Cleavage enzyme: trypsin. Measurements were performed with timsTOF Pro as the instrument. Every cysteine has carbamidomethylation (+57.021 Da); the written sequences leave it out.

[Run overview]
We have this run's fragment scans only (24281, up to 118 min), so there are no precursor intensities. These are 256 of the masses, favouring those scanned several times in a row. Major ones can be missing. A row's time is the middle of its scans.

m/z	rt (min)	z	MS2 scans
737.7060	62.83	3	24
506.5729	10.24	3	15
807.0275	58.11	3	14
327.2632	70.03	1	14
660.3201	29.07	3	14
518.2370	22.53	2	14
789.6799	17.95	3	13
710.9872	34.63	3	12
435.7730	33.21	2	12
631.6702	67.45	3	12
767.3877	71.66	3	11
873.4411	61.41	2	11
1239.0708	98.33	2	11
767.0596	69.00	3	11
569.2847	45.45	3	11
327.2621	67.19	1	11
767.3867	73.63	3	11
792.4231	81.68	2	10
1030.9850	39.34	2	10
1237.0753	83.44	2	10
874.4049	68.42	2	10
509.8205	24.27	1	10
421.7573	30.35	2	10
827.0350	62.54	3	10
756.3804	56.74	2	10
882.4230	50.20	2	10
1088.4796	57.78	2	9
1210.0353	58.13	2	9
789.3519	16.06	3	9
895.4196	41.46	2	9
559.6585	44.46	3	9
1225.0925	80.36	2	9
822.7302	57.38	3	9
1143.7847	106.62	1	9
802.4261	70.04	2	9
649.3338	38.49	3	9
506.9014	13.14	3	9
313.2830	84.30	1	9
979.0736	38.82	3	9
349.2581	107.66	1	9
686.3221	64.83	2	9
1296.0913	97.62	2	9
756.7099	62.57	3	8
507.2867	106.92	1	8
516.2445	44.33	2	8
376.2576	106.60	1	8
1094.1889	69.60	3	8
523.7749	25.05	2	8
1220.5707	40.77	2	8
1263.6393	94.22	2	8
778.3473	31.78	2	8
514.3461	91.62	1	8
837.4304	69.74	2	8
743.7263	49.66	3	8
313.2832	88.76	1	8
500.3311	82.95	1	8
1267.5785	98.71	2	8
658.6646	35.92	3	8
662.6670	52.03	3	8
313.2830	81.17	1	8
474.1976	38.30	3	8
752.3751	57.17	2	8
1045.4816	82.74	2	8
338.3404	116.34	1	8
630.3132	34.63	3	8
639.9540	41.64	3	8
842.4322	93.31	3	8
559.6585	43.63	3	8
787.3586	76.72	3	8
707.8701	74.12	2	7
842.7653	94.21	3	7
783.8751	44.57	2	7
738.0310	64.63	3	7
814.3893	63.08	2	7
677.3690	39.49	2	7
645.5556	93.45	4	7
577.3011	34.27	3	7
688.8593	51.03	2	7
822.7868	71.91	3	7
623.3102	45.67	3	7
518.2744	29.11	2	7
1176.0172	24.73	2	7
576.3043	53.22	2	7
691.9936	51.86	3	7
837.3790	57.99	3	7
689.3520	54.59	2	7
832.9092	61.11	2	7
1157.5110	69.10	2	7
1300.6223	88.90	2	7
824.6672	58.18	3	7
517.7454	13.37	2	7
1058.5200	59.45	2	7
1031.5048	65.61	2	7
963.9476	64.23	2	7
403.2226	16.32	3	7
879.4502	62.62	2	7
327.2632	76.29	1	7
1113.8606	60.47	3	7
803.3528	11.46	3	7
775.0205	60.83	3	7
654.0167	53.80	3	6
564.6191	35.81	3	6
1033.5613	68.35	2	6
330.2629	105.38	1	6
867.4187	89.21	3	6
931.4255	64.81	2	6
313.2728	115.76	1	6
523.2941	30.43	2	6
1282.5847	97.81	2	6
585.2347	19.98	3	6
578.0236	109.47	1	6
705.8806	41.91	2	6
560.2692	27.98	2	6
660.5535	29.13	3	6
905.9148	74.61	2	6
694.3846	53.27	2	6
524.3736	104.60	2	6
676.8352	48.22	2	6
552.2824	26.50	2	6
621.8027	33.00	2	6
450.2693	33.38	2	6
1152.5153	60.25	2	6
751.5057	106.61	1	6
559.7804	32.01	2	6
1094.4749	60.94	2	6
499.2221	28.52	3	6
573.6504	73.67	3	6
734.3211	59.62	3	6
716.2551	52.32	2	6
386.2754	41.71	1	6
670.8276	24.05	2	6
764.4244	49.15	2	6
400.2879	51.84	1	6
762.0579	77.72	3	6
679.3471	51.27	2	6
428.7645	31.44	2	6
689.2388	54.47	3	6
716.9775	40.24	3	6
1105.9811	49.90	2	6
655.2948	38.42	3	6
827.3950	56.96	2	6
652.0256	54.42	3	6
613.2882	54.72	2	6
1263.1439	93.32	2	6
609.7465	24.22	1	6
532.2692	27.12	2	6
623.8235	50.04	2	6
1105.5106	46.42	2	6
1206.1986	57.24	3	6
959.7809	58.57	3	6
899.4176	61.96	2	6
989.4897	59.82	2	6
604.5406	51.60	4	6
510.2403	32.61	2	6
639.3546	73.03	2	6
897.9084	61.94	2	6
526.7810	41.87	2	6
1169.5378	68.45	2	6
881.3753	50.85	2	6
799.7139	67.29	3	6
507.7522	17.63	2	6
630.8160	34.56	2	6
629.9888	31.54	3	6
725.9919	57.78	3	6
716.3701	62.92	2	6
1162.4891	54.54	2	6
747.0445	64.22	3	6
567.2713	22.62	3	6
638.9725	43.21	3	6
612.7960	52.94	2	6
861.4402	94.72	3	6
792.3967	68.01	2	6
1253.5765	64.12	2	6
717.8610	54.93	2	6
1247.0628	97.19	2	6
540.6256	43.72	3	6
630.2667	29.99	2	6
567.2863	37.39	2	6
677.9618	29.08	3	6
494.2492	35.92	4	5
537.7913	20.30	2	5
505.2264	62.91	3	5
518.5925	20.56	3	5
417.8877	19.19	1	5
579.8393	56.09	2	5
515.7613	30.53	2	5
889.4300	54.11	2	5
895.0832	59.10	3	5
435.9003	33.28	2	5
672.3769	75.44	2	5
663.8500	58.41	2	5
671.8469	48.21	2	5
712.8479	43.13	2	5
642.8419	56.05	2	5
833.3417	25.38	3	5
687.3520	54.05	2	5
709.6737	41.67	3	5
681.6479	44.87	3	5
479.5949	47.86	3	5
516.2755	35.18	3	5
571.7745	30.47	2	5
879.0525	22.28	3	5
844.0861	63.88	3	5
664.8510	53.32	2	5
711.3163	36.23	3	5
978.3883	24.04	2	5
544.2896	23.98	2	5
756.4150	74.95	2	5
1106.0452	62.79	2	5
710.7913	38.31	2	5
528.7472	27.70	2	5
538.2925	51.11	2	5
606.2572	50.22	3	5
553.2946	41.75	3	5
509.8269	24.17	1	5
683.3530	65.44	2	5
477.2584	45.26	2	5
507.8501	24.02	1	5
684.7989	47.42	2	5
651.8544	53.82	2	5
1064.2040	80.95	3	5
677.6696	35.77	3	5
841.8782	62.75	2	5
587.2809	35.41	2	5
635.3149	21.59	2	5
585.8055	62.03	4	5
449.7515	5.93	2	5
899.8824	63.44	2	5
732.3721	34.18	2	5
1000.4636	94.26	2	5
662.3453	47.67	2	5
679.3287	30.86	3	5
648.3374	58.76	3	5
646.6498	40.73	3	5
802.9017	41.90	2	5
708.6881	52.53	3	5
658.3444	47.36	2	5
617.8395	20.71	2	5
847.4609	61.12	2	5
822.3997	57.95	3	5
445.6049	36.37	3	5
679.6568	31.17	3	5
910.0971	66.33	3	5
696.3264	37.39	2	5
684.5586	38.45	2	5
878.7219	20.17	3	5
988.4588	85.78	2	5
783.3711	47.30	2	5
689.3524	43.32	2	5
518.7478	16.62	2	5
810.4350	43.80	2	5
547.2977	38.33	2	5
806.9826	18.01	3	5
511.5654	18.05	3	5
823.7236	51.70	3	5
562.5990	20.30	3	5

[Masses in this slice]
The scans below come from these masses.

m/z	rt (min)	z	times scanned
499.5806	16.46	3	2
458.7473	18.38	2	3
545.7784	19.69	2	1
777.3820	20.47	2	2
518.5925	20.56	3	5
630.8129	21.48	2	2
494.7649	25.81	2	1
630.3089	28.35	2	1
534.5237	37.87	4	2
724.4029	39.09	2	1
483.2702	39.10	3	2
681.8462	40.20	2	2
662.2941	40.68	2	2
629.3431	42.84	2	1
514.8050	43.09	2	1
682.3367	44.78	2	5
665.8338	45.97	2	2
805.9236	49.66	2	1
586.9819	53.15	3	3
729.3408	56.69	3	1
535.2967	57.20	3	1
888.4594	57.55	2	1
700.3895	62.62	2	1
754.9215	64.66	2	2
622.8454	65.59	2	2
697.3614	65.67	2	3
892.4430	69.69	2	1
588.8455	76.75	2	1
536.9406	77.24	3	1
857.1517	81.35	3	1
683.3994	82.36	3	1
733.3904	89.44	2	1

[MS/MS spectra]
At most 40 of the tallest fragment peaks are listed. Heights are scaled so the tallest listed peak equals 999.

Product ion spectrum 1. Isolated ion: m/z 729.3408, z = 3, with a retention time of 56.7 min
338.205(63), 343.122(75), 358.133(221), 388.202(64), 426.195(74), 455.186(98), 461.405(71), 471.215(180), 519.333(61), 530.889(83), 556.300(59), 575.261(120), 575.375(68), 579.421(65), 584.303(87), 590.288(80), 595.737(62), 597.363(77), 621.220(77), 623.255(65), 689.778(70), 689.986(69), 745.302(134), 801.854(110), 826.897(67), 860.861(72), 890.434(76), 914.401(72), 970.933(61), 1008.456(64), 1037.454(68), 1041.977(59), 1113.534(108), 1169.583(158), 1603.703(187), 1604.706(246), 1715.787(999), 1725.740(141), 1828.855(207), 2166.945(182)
What each peak is: [(595.737, "y10(2+)"), (745.302, "y13(2+) +IDA"), (801.854, "y14(2+) +L"), (1715.787, "y15 +I"), (1828.855, "y16 +I"), (358.133, "b3 +DNQ"), (471.215, "b4 +I"), (584.303, "b5 +I"), (970.933, "b17(2+)")]
Ranking:
- DNQIILIDAACCM[+15.9949]HDGPVK [highly likely, 90%]

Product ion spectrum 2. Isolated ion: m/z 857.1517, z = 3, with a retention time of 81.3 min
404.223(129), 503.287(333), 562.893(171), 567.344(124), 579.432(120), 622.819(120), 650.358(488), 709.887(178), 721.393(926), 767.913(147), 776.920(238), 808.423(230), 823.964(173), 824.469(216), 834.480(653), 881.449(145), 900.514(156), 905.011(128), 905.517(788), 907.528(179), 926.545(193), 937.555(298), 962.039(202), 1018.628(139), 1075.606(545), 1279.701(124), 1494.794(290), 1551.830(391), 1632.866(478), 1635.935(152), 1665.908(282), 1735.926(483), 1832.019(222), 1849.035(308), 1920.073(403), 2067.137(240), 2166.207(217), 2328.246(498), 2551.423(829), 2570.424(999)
What each peak is: [(404.223, "y4"), (503.287, "y5 +V"), (650.358, "y6 +F"), (721.393, "y7 +A"), (834.480, "y8 +L"), (905.517, "y9 +A"), (1632.866, "y17"), (881.449, "y18(2+) +E"), (2328.246, "y24"), (937.555, "b9"), (1494.794, "b15"), (1551.830, "b16 +G"), (1849.035, "b19 +IAL"), (1920.073, "b20 +A"), (2067.137, "b21 +F"), (2166.207, "b22 +V"), (808.423, "y17-NH3(2+)"), (767.913, "b16-NH3(2+)"), (823.964, "b17-H2O(2+)"), (1832.019, "b19-NH3"), (567.344, "internal PGVTLV"), (824.469, "b17-H2O(2+) M+1")]
Ranking:
- LKPGVTLVEPTSGNTGIALAFVAASR [highly likely, 90%]

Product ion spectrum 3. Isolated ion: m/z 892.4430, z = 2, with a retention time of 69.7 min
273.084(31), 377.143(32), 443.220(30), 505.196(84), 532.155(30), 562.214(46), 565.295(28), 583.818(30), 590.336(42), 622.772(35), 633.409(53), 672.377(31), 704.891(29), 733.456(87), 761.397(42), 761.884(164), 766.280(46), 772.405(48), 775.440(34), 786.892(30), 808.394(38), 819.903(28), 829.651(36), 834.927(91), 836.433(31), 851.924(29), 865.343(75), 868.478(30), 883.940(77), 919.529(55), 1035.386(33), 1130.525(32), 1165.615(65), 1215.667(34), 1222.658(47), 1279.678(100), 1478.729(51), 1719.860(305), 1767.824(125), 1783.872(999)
What each peak is: [(733.456, "y6"), (919.529, "y7 +W"), (1222.658, "y10 +GM[+15.9949]V"), (1279.678, "y11 +G"), (761.397, "y13(2+) +NQ"), (834.927, "y14(2+) +F"), (377.143, "b3 +DFN"), (505.196, "b4 +Q"), (766.280, "b7 +GGM[+15.9949]"), (865.343, "b8 +V"), (1783.872, "prec")]
Ranking:
- DFNQGGM[+15.9949]VWTFKLPK [almost certain, 99%]

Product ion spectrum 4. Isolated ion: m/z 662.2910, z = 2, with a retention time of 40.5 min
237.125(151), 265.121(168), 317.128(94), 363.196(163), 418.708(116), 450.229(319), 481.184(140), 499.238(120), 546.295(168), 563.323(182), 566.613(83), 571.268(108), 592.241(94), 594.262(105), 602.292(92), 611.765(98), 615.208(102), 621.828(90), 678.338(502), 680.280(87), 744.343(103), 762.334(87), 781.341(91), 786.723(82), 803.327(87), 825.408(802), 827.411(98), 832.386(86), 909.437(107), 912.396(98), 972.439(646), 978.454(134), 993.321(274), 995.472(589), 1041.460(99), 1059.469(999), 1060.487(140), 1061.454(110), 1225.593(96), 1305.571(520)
What each peak is: [(363.196, "y3 +TSR"), (450.229, "y4 +S"), (678.338, "y6 +DL"), (825.408, "y7 +F"), (972.439, "y8 +M[+15.9949]"), (1059.469, "y9 +S"), (611.765, "y10(2+) +Y"), (265.121, "b2 +TY"), (546.295, "y5-NH3"), (995.472, "y9-CH4SO"), (1041.460, "y9-H2O"), (237.125, "a2")]
Ranking:
- TYSM[+15.9949]FDLSTSR [almost certain, 99%]

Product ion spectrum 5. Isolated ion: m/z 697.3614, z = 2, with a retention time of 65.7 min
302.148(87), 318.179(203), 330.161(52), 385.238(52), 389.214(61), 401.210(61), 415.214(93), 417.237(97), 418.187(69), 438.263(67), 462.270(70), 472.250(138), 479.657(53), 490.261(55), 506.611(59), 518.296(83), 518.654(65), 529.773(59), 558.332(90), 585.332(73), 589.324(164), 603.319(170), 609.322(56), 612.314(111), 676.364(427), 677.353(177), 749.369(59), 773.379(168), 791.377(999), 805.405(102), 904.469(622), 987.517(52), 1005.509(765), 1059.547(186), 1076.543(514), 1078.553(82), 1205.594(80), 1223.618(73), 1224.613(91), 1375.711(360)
What each peak is: [(417.237, "y3 +IER"), (518.296, "y4 +T"), (589.324, "y5 +A"), (676.364, "y6 +S"), (791.377, "y7 +D"), (904.469, "y8 +I"), (1005.509, "y9 +T"), (1076.543, "y10 +A"), (1223.618, "y11 +F"), (612.314, "y11(2+)"), (318.179, "b3 +GLF"), (389.214, "b4 +A"), (490.261, "b5 +T"), (805.405, "b8 +IDS"), (773.379, "y7-H2O"), (987.517, "y9-H2O"), (1059.547, "y10-NH3"), (529.773, "y10-H2O(2+)"), (1205.594, "y11-H2O"), (603.319, "y11-H2O(2+)"), (472.250, "b5-H2O"), (585.332, "b6-H2O"), (462.270, "a5"), (330.161, "internal TID"), (415.214, "internal ATIE"), (1224.613, "y11 M+1")]
Ranking:
- GLFATIDSATIER [almost certain, 99%]

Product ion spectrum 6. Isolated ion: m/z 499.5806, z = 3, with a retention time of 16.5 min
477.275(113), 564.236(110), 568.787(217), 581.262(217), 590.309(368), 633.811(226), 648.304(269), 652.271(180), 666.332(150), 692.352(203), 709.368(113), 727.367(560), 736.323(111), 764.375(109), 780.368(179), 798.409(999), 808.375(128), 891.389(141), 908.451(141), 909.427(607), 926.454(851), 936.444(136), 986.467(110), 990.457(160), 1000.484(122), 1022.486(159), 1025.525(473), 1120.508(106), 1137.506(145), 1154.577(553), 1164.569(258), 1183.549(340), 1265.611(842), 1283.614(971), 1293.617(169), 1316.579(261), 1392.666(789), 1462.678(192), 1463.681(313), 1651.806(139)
What each peak is: [(590.309, "y5"), (727.367, "y6 +H"), (798.409, "y7 +A"), (926.454, "y8 +Q"), (1025.525, "y9 +V"), (1154.577, "y10 +E"), (1283.614, "y11 +E"), (709.368, "y6-H2O"), (908.451, "y8-H2O"), (909.427, "y8-NH3"), (568.787, "y10-H2O(2+)"), (1265.611, "y11-H2O")]
Ranking:
- NVEEVQAHNTIDK [almost certain, 99%]

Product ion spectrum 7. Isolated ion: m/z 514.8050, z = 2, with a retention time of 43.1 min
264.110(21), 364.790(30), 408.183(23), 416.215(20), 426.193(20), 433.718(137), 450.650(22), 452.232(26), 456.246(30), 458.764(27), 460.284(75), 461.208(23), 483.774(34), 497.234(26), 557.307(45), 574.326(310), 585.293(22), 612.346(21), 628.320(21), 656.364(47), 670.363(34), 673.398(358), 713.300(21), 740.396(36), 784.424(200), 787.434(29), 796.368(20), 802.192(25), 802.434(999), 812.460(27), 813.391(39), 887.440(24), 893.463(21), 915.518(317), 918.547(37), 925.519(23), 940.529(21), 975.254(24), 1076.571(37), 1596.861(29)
What each peak is: [(460.284, "y4"), (574.326, "y5 +N"), (673.398, "y6 +V"), (802.434, "y7 +E"), (915.518, "y8 +I"), (656.364, "y6-NH3"), (784.424, "y7-H2O")]
Ranking:
- LIEVNTALR [almost certain, 99%]

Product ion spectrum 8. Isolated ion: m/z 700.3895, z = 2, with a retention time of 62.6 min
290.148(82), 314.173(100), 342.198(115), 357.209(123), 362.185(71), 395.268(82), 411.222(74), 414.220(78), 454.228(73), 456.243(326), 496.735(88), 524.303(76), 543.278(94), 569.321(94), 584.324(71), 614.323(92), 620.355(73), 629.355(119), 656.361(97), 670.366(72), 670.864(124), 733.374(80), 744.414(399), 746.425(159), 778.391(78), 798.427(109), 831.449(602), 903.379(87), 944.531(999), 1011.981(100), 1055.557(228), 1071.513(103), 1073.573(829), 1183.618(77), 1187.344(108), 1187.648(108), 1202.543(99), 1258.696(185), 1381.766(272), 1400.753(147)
What each peak is: [(744.414, "y7"), (831.449, "y8 +S"), (944.531, "y9 +L"), (1073.573, "y10 +E"), (629.355, "y12(2+) +AL"), (456.243, "b5"), (569.321, "b6 +L"), (656.361, "b7 +S"), (670.366, "y6-NH3"), (1055.557, "y10-H2O"), (620.355, "y12-H2O(2+)")]
Ranking:
- AAALELSGDLQLAK [highly likely, 90%]

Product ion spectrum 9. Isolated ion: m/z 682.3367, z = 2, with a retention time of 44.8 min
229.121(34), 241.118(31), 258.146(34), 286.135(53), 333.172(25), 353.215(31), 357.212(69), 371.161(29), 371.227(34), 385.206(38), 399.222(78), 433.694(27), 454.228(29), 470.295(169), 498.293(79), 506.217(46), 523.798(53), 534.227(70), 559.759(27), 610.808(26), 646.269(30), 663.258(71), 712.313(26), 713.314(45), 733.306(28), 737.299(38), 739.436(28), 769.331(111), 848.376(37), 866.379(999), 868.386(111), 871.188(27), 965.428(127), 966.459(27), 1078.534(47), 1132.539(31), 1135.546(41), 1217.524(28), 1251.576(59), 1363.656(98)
What each peak is: [(333.172, "y3 +EGK"), (712.313, "y6 +SEY"), (769.331, "y7 +G"), (866.379, "y8 +P"), (433.694, "y8(2+)"), (1078.534, "y10 +LV"), (1135.546, "y11 +G"), (229.121, "b2 +LN[+0.9840]"), (286.135, "b3 +G"), (399.222, "b4 +L"), (498.293, "b5 +V"), (848.376, "y8-H2O"), (559.759, "y11-NH3(2+)"), (258.146, "a3"), (371.227, "a4"), (470.295, "a5"), (1363.656, "prec"), (385.206, "internal N[+0.9840]GLV"), (663.258, "internal PGSEYE")]
Ranking:
- LN[+0.9840]GLVPGSEYEGK [highly likely, 95%]

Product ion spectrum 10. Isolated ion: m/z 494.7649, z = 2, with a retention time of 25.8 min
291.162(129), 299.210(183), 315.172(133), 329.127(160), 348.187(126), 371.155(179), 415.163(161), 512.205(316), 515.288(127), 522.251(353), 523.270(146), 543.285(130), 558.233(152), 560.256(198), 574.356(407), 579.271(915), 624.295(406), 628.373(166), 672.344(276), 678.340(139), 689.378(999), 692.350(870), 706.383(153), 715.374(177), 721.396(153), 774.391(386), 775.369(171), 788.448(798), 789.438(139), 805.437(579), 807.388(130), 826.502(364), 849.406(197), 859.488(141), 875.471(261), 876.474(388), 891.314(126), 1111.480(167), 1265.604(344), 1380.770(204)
What each peak is: [(574.356, "y5"), (689.378, "y6 +D"), (788.448, "y7 +V"), (859.488, "y8 +A"), (672.344, "y6-NH3"), (512.205, "b5-NH3"), (624.295, "b6-H2O")]
Ranking:
- EAVDNLVTK [highly likely, 90%]

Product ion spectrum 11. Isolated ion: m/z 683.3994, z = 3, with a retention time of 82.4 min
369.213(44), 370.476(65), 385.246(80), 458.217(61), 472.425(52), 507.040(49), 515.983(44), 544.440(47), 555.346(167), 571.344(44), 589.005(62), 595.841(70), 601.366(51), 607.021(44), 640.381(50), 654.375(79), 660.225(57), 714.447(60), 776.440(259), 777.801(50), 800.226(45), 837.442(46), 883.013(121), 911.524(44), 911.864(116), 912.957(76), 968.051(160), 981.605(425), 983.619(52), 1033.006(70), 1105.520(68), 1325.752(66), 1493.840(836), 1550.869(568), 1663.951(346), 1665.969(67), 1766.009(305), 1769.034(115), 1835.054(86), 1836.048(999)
What each peak is: [(601.366, "y5"), (714.447, "y6 +L"), (981.605, "y9 +PGI"), (1325.752, "y12 +TDK"), (1493.840, "y14 +PA"), (1550.869, "y15 +G"), (1663.951, "y16 +L"), (883.013, "y17(2+) +T"), (589.005, "y17(3+)"), (1836.048, "y18 +A"), (968.051, "y19(2+) +V"), (385.246, "b4"), (555.346, "b6 +LG"), (654.375, "y12-H2O(2+)"), (369.213, "internal TLGP")]
Ranking:
- IVATLGPATDKPGILEALIR [highly likely, 90%]

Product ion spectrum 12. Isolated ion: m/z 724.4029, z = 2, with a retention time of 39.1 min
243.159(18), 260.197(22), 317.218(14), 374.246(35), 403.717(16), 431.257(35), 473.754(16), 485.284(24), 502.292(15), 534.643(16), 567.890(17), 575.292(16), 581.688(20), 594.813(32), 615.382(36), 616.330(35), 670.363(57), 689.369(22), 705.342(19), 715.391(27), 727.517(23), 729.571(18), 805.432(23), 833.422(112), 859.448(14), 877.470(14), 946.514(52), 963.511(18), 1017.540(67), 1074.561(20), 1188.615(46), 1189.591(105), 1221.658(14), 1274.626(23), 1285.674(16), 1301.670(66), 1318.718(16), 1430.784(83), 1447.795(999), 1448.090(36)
What each peak is: [(260.197, "y2 +IK"), (317.218, "y3 +G"), (374.246, "y4 +G"), (431.257, "y5 +G"), (502.292, "y6 +A"), (615.382, "y7 +L"), (963.511, "y10 +ANY"), (485.284, "b5"), (670.363, "b7 +AN"), (833.422, "b8 +Y"), (946.514, "b9 +L"), (473.754, "b9(2+)"), (1017.540, "b10 +A"), (1074.561, "b11 +G"), (1188.615, "b13 +GG"), (594.813, "b13(2+)"), (1301.670, "b14 +I"), (805.432, "a8"), (715.391, "prec-H2O(2+)"), (1447.795, "prec")]
Ranking:
- RAASVANYLAGGGIK [almost certain, 99%]

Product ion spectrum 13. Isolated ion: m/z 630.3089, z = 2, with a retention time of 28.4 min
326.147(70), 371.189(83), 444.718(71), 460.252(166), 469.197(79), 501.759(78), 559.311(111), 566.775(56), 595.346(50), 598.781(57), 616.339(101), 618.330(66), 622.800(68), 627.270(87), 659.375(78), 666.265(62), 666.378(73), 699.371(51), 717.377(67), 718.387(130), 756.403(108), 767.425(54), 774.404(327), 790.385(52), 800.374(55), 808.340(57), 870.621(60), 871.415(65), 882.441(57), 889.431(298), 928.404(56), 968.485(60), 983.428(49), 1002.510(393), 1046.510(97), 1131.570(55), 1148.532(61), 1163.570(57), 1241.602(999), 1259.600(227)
What each peak is: [(460.252, "y4"), (559.311, "y5 +V"), (616.339, "y6 +G"), (717.377, "y7 +T"), (774.404, "y8 +G"), (889.431, "y9 +D"), (1002.510, "y10 +L"), (501.759, "y10(2+)"), (1131.570, "y11 +E"), (371.189, "b3 +QEL"), (800.374, "b8"), (699.371, "y7-H2O"), (756.403, "y8-H2O"), (871.415, "y9-H2O"), (469.197, "b4-NH3")]
Ranking:
- QELDGTGVGVER [almost certain, 99%]

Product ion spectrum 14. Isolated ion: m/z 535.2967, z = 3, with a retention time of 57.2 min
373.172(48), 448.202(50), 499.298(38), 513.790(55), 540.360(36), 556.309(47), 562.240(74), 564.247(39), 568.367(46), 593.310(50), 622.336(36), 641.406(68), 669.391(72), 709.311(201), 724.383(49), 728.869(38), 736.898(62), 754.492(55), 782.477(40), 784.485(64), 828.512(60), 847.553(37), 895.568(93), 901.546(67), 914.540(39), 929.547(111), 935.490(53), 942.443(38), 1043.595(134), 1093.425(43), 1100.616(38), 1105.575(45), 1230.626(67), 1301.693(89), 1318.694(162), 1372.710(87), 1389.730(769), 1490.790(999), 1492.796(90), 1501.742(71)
What each peak is: [(448.202, "y4"), (562.240, "y5 +N"), (709.311, "y6 +F"), (935.490, "y8 +LL"), (1105.575, "y10 +LG"), (1318.694, "y12 +GR"), (1389.730, "y13 +A"), (1490.790, "y14 +T"), (499.298, "b5"), (669.391, "b7 +LG"), (782.477, "b8 +L"), (895.568, "b9 +L"), (373.172, "y3-H2O"), (622.336, "y11-H2O(2+)"), (1301.693, "y12-NH3"), (1372.710, "y13-NH3"), (736.898, "y14-H2O(2+)"), (641.406, "a7"), (754.492, "a8")]
Ranking:
- ITAGRLGLLFNGEDK [almost certain, 99%]

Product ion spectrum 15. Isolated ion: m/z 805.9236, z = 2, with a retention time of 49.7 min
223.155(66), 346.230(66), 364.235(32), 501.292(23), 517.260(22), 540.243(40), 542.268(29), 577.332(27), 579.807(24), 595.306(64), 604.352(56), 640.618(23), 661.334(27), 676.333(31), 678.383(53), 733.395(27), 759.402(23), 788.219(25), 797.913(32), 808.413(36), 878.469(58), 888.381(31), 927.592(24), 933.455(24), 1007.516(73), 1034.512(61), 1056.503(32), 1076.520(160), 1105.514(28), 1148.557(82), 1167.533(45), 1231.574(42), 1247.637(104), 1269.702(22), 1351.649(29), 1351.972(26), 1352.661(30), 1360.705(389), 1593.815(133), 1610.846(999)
What each peak is: [(604.352, "y5"), (733.395, "y6 +E"), (933.455, "y8 +EA"), (1034.512, "y9 +T"), (1148.557, "y10 +N"), (1247.637, "y11 +V"), (1360.705, "y12 +L"), (364.235, "b3 +HIL"), (577.332, "b5 +VN"), (678.383, "b6 +T"), (878.469, "b8 +EA"), (1007.516, "b9 +E"), (1167.533, "b10 +C"), (1351.649, "b12 +LA"), (676.333, "b12(2+)"), (346.230, "b3-H2O"), (223.155, "a2"), (1610.846, "prec"), (1352.661, "b12 M+1")]
Ranking:
- HILVNTEAECLALK [almost certain, 99%]

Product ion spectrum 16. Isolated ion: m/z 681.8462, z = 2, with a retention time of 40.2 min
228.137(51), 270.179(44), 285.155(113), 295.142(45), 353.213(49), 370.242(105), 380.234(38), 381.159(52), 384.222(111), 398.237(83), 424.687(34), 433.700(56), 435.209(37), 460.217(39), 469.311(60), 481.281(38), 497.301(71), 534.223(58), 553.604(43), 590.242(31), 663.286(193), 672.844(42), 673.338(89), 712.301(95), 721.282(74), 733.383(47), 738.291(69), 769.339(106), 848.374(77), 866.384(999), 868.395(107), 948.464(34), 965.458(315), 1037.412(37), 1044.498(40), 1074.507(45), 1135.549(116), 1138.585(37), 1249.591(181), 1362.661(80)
Relative to scan 9, the neutral mass is about 0.98 Da lighter. Recurring here: scan 9's y6, y7, y8, y8(2+) and y11. Moved by the same mass: that scan's b2 to 228.137, b3 to 285.155, b4 to 398.237, b5 to 497.301.
What each peak is: [(712.301, "y6"), (769.339, "y7 +G"), (866.384, "y8 +P"), (433.700, "y8(2+)"), (965.458, "y9 +V"), (1135.549, "y11 +GL"), (1249.591, "y12 +N"), (228.137, "b2 +LN"), (285.155, "b3 +G"), (398.237, "b4 +L"), (497.301, "b5 +V"), (848.374, "y8-H2O"), (424.687, "y8-H2O(2+)"), (380.234, "b4-H2O"), (370.242, "a4"), (469.311, "a5"), (672.844, "prec-H2O(2+)"), (673.338, "prec-NH3(2+)"), (270.179, "internal GLV"), (384.222, "internal NGLV")]
Ranking:
- LNGLVPGSEYEGK [almost certain, 99%]

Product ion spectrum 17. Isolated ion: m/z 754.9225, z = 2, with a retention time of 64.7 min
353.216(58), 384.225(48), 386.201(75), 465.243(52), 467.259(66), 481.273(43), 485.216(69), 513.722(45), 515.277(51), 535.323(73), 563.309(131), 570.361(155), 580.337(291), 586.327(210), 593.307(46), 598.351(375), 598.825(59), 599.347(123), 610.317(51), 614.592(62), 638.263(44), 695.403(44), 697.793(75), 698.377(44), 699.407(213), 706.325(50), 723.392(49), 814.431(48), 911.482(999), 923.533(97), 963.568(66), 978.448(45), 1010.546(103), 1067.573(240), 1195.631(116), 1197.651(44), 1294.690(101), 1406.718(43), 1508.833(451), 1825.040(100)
What each peak is: [(586.327, "y6"), (699.407, "y7 +I"), (814.431, "y8 +D"), (911.482, "y9 +P"), (1010.546, "y10 +V"), (1067.573, "y11 +G"), (1195.631, "y12 +Q"), (1294.690, "y13 +V"), (698.377, "y14(2+) +T"), (598.351, "b6"), (695.403, "b7 +P"), (481.273, "b5-H2O"), (580.337, "b6-H2O"), (1508.833, "prec"), (386.201, "internal TVQG")]
Ranking:
- LTVQGVPDIPGVASR [almost certain, 99%]

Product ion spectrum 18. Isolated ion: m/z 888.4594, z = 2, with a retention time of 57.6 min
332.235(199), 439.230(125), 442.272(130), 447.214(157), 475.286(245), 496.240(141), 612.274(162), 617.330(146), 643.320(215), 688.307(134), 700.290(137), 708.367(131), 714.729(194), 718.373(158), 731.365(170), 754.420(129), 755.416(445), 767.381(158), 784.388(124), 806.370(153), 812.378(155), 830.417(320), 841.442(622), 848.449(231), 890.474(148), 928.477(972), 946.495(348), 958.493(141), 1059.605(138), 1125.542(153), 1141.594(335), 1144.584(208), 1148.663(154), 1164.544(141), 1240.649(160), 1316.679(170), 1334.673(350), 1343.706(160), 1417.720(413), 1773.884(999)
What each peak is: [(442.272, "y4"), (754.420, "y7 +PNT"), (841.442, "y8 +S"), (928.477, "y9 +S"), (1141.594, "y11 +NV"), (1240.649, "y12 +V"), (848.449, "b8"), (1334.673, "b13"), (617.330, "b6-H2O"), (731.365, "b7-H2O")]
Ranking:
- ASYITVNVSSPNTPGLR [highly likely, 90%]

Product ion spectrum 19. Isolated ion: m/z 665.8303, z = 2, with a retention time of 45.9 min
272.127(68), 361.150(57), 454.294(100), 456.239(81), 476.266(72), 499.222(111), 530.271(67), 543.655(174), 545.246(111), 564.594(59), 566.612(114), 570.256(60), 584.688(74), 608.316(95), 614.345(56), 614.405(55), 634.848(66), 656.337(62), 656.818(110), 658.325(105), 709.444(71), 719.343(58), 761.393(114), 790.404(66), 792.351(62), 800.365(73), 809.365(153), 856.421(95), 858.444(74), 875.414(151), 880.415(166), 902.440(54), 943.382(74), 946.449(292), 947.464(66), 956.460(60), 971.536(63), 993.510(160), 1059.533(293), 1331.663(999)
What each peak is: [(476.266, "y4"), (875.414, "y7 +DFH"), (946.449, "y8 +A"), (1059.533, "y9 +I"), (530.271, "y9(2+)"), (608.316, "y11(2+) +GV"), (456.239, "b5"), (656.818, "prec-H2O(2+)"), (499.222, "internal DFHV")]
Ranking:
- DGVIADFHVTEK [highly likely, 90%]

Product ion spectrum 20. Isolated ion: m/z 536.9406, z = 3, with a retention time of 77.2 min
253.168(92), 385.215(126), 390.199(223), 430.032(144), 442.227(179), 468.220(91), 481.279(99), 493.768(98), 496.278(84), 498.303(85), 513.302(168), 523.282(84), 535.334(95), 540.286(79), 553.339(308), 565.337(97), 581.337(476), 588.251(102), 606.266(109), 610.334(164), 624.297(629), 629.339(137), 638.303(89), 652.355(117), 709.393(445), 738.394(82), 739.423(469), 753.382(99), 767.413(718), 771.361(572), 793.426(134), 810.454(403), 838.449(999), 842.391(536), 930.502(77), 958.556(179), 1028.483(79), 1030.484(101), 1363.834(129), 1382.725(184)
What each peak is: [(390.199, "y4"), (624.297, "y6 +SF"), (771.361, "y7 +F"), (842.391, "y8 +A"), (1028.483, "y9 +W"), (385.215, "b3 +DLR"), (581.337, "b5 +PV"), (767.413, "b6 +W"), (838.449, "b7 +A"), (738.394, "y13-H2O(2+)"), (553.339, "a5"), (739.423, "a6"), (810.454, "a7")]
Ranking:
- DLRPVWAFSFGGEK [highly likely, 90%]

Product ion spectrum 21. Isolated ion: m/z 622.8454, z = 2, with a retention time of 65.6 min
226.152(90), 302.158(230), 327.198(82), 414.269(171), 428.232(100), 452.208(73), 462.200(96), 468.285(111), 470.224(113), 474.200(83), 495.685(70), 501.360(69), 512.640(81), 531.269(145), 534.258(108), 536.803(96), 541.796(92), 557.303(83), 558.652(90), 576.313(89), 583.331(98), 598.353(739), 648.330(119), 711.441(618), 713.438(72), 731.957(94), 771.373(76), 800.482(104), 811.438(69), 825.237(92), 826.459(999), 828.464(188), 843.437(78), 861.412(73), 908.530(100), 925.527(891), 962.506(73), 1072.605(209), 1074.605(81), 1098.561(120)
What each peak is: [(414.269, "y4"), (598.353, "y6 +PS"), (711.441, "y7 +L"), (826.459, "y8 +D"), (925.527, "y9 +V"), (1072.605, "y10 +F"), (536.803, "y10(2+)"), (534.258, "b5"), (1098.561, "b11"), (226.152, "y2-H2O")]
Ranking:
- ATFVDLPSGLPK [almost certain, 99%]

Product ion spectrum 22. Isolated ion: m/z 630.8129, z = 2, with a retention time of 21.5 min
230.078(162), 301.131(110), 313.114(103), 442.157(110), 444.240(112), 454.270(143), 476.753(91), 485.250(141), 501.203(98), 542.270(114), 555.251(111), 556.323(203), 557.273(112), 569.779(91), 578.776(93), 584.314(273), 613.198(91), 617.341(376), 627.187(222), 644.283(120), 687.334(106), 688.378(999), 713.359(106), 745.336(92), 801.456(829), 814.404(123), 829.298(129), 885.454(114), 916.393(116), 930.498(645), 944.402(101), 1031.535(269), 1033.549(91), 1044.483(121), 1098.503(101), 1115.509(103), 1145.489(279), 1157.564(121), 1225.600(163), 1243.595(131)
What each peak is: [(454.270, "y4"), (617.341, "y5 +Y"), (688.378, "y6 +A"), (801.456, "y7 +L"), (930.498, "y8 +E"), (1031.535, "y9 +T"), (230.078, "b2 +ND"), (644.283, "b6"), (944.402, "b8 +YH"), (313.114, "b3-H2O"), (442.157, "b4-H2O"), (555.251, "b5-H2O"), (485.250, "internal LAYH")]
Ranking:
- NDTELAYHVAK [almost certain, 99%]

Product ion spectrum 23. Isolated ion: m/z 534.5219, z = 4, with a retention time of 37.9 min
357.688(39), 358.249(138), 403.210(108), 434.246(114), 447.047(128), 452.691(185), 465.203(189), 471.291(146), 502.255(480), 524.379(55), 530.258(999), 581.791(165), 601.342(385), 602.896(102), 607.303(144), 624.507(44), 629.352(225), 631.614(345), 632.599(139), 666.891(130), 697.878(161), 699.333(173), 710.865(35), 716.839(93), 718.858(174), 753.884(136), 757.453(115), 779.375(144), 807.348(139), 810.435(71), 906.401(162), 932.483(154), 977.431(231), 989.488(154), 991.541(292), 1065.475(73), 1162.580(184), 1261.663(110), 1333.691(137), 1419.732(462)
What each peak is: [(471.291, "y4"), (1162.580, "y10"), (581.791, "y10(2+)"), (1261.663, "y11 +V"), (1419.732, "y13 +SA"), (753.884, "y14(2+) +S"), (530.258, "b5"), (810.435, "y7-NH3"), (699.333, "b7-NH3")]
Ranking:
- ARSSQVSSAVGDYARENPLK [highly likely, 90%]

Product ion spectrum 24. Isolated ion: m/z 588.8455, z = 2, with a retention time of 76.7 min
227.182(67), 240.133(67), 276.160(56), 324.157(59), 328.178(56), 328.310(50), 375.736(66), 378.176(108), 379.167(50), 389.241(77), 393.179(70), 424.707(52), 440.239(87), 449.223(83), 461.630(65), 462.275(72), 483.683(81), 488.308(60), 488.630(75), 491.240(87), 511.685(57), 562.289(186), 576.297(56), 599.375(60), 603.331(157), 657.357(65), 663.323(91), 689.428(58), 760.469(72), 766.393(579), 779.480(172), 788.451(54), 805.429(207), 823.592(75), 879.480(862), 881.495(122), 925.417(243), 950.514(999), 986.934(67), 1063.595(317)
What each peak is: [(389.241, "y3 +LEK"), (488.308, "y4 +V"), (603.331, "y5 +D"), (766.393, "y6 +Y"), (879.480, "y7 +L"), (440.239, "y7(2+)"), (950.514, "y8 +A"), (1063.595, "y9 +L"), (788.451, "b7")]
Ranking:
- LLALYDVLEK [almost certain, 99%]

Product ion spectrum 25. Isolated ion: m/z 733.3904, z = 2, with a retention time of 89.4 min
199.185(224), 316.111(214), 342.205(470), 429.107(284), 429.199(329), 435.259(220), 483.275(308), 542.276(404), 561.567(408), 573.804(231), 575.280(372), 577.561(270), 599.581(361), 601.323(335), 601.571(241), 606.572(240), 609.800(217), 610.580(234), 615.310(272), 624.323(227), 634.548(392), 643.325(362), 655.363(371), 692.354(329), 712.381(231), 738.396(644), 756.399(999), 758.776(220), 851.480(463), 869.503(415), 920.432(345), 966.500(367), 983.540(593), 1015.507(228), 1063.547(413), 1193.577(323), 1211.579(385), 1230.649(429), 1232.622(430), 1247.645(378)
What each peak is: [(342.205, "b3 +LLD"), (542.276, "b5 +AE"), (655.363, "b6 +I"), (756.399, "b7 +T"), (869.503, "b8 +L"), (983.540, "b9 +N"), (1247.645, "b11 +YT"), (692.354, "y6-H2O"), (738.396, "b7-H2O"), (851.480, "b8-H2O"), (966.500, "b9-NH3"), (1230.649, "b11-NH3"), (316.111, "internal DAE"), (429.199, "internal LDAE")]
Ranking:
- LLDAEITLNYTLS [almost certain, 99%]

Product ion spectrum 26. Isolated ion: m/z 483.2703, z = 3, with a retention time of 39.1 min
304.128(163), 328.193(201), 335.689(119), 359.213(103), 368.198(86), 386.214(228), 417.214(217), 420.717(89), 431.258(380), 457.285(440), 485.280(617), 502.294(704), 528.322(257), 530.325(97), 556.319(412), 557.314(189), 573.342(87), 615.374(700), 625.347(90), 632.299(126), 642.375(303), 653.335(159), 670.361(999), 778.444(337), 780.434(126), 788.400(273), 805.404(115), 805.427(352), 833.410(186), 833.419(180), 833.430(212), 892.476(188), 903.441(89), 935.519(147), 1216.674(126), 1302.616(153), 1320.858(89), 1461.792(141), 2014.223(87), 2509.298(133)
The same neutral mass as scan 12, in a different charge state and at about the same time. Shared peaks include scan 12's b5, b7, b8, y5, y6 and y7.
What each peak is: [(431.258, "y5"), (502.294, "y6 +A"), (615.374, "y7 +L"), (778.444, "y8 +Y"), (892.476, "y9 +N"), (386.214, "b4"), (485.280, "b5 +V"), (556.319, "b6 +A"), (670.361, "b7 +N"), (335.689, "b7(2+)"), (833.430, "b8 +Y"), (417.214, "b8(2+)"), (368.198, "b4-H2O"), (653.335, "b7-NH3"), (457.285, "a5"), (528.322, "a6"), (805.427, "a8")]
Ranking:
- RAASVANYLAGGGIK [almost certain, 99%]

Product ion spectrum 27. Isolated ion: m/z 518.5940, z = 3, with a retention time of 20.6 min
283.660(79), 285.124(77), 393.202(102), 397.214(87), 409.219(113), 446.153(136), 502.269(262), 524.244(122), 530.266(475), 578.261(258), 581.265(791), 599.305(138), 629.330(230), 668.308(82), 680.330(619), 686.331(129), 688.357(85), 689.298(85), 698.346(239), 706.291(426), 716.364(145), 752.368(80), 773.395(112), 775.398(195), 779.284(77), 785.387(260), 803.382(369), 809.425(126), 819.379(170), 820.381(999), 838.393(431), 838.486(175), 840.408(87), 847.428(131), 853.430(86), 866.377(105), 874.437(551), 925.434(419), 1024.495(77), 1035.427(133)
What each peak is: [(409.219, "y3 +YAR"), (524.244, "y4 +D"), (581.265, "y5 +G"), (680.330, "y6 +V"), (838.393, "y8 +SA"), (925.434, "y9 +S"), (1024.495, "y10 +V"), (530.266, "b5"), (629.330, "b6 +V"), (716.364, "b7 +S"), (874.437, "b9 +SA"), (820.381, "y8-H2O"), (698.346, "b7-H2O"), (785.387, "b8-H2O"), (393.202, "b8-H2O(2+)"), (502.269, "a5")]
Ranking:
- ARSSQVSSAVGDYAR [almost certain, 99%]

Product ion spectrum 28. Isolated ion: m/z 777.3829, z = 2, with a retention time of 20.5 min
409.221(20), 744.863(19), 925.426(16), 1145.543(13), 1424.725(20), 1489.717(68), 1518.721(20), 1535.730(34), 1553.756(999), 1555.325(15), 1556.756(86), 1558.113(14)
What each peak is: [(409.221, "y3 +YAR"), (925.426, "y9"), (1145.543, "b12")]
Ranking:
- ARSSQVSSAVGDYAR [about even, 60%]

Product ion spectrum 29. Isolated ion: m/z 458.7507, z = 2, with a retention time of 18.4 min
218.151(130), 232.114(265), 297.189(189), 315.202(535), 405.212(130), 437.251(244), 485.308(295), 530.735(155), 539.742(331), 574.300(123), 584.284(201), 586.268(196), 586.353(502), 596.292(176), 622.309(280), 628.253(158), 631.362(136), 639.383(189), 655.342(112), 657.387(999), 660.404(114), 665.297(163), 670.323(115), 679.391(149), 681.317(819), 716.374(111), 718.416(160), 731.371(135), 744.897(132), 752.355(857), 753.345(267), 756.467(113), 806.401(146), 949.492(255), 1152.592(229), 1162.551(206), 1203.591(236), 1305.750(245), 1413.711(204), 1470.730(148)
What each peak is: [(218.151, "y2 +AK"), (315.202, "y3 +P"), (485.308, "y5 +GI"), (586.353, "y6 +T"), (657.387, "y7 +A"), (756.467, "y8 +V"), (297.189, "y3-H2O"), (639.383, "y7-H2O"), (584.284, "b6-H2O"), (232.114, "a2")]
Ranking:
- CVATGIPAK [almost certain, 99%]

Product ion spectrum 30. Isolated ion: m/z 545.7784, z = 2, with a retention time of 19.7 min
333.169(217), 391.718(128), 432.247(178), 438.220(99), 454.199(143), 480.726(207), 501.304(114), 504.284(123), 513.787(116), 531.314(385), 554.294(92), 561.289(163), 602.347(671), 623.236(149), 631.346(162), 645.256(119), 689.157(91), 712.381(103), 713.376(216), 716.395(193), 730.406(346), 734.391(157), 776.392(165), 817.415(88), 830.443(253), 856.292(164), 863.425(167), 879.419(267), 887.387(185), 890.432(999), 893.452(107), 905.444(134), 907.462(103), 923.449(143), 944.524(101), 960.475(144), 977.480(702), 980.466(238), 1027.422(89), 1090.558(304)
What each peak is: [(432.247, "y4"), (531.314, "y5 +V"), (602.347, "y6 +A"), (730.406, "y7 +Q"), (890.432, "y8 +C"), (977.480, "y9 +S"), (713.376, "y7-NH3"), (480.726, "y9-NH3(2+)"), (1090.558, "prec")]
Ranking:
- LSCQAVVADK [almost certain, 99%]

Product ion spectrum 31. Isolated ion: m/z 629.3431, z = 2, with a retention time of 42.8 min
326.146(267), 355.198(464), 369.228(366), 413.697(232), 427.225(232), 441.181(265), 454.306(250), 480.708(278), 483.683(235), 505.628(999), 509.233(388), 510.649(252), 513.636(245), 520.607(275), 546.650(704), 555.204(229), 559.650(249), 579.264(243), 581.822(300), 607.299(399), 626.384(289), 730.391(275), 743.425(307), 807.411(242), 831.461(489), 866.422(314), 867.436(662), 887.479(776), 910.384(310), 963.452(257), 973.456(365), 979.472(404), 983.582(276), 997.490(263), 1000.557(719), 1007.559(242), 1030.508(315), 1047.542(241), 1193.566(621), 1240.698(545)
What each peak is: [(743.425, "y7"), (887.479, "y9 +GS"), (1000.557, "y10 +I"), (427.225, "b4"), (997.490, "b10"), (979.472, "b10-H2O")]
Ranking:
- QQIGSLSPADIK isolated at M+1 [more likely than not, 80%]

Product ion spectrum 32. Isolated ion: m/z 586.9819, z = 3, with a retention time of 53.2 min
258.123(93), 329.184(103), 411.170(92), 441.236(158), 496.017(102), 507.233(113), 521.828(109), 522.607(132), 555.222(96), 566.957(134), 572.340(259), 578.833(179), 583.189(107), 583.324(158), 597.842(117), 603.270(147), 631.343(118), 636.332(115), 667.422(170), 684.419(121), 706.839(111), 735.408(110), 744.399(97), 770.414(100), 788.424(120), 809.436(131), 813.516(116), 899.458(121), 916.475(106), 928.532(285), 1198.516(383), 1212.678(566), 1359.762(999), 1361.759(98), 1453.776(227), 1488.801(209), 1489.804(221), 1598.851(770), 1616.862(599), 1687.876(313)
What each peak is: [(572.340, "y5"), (813.516, "y7 +KL"), (928.532, "y8 +D"), (1212.678, "y11 +GNI"), (1359.762, "y12 +F"), (1616.862, "y14 +EQ"), (1687.876, "y15 +A"), (667.422, "y6-H2O"), (597.842, "y11-H2O(2+)"), (735.408, "y13-H2O(2+)"), (1598.851, "y14-H2O")]
Ranking:
- AAEQFGNIDKLPNTLK [highly likely, 90%]

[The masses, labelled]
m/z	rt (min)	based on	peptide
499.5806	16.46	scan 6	NVEEVQAHNTIDK
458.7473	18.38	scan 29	CVATGIPAK
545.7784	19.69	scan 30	LSCQAVVADK
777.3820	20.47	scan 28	ARSSQVSSAVGDYAR (uncertain)
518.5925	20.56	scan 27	ARSSQVSSAVGDYAR
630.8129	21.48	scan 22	NDTELAYHVAK
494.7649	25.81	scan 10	EAVDNLVTK
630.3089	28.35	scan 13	QELDGTGVGVER
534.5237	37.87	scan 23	ARSSQVSSAVGDYARENPLK
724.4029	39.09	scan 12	RAASVANYLAGGGIK
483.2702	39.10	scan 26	RAASVANYLAGGGIK
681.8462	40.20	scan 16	LNGLVPGSEYEGK
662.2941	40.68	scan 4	TYSM[+15.9949]FDLSTSR
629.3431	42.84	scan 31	QQIGSLSPADIK isolated at M+1 (uncertain)
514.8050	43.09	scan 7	LIEVNTALR
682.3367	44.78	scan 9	LN[+0.9840]GLVPGSEYEGK
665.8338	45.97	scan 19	DGVIADFHVTEK
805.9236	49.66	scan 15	HILVNTEAECLALK
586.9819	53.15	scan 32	AAEQFGNIDKLPNTLK
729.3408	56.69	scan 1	DNQIILIDAACCM[+15.9949]HDGPVK
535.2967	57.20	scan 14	ITAGRLGLLFNGEDK
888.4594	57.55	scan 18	ASYITVNVSSPNTPGLR
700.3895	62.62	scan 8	AAALELSGDLQLAK
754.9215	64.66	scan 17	LTVQGVPDIPGVASR
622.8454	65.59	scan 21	ATFVDLPSGLPK
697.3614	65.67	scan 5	GLFATIDSATIER
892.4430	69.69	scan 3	DFNQGGM[+15.9949]VWTFKLPK
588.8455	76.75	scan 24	LLALYDVLEK
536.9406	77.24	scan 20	DLRPVWAFSFGGEK
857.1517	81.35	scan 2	LKPGVTLVEPTSGNTGIALAFVAASR
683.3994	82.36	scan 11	IVATLGPATDKPGILEALIR
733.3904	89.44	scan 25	LLDAEITLNYTLS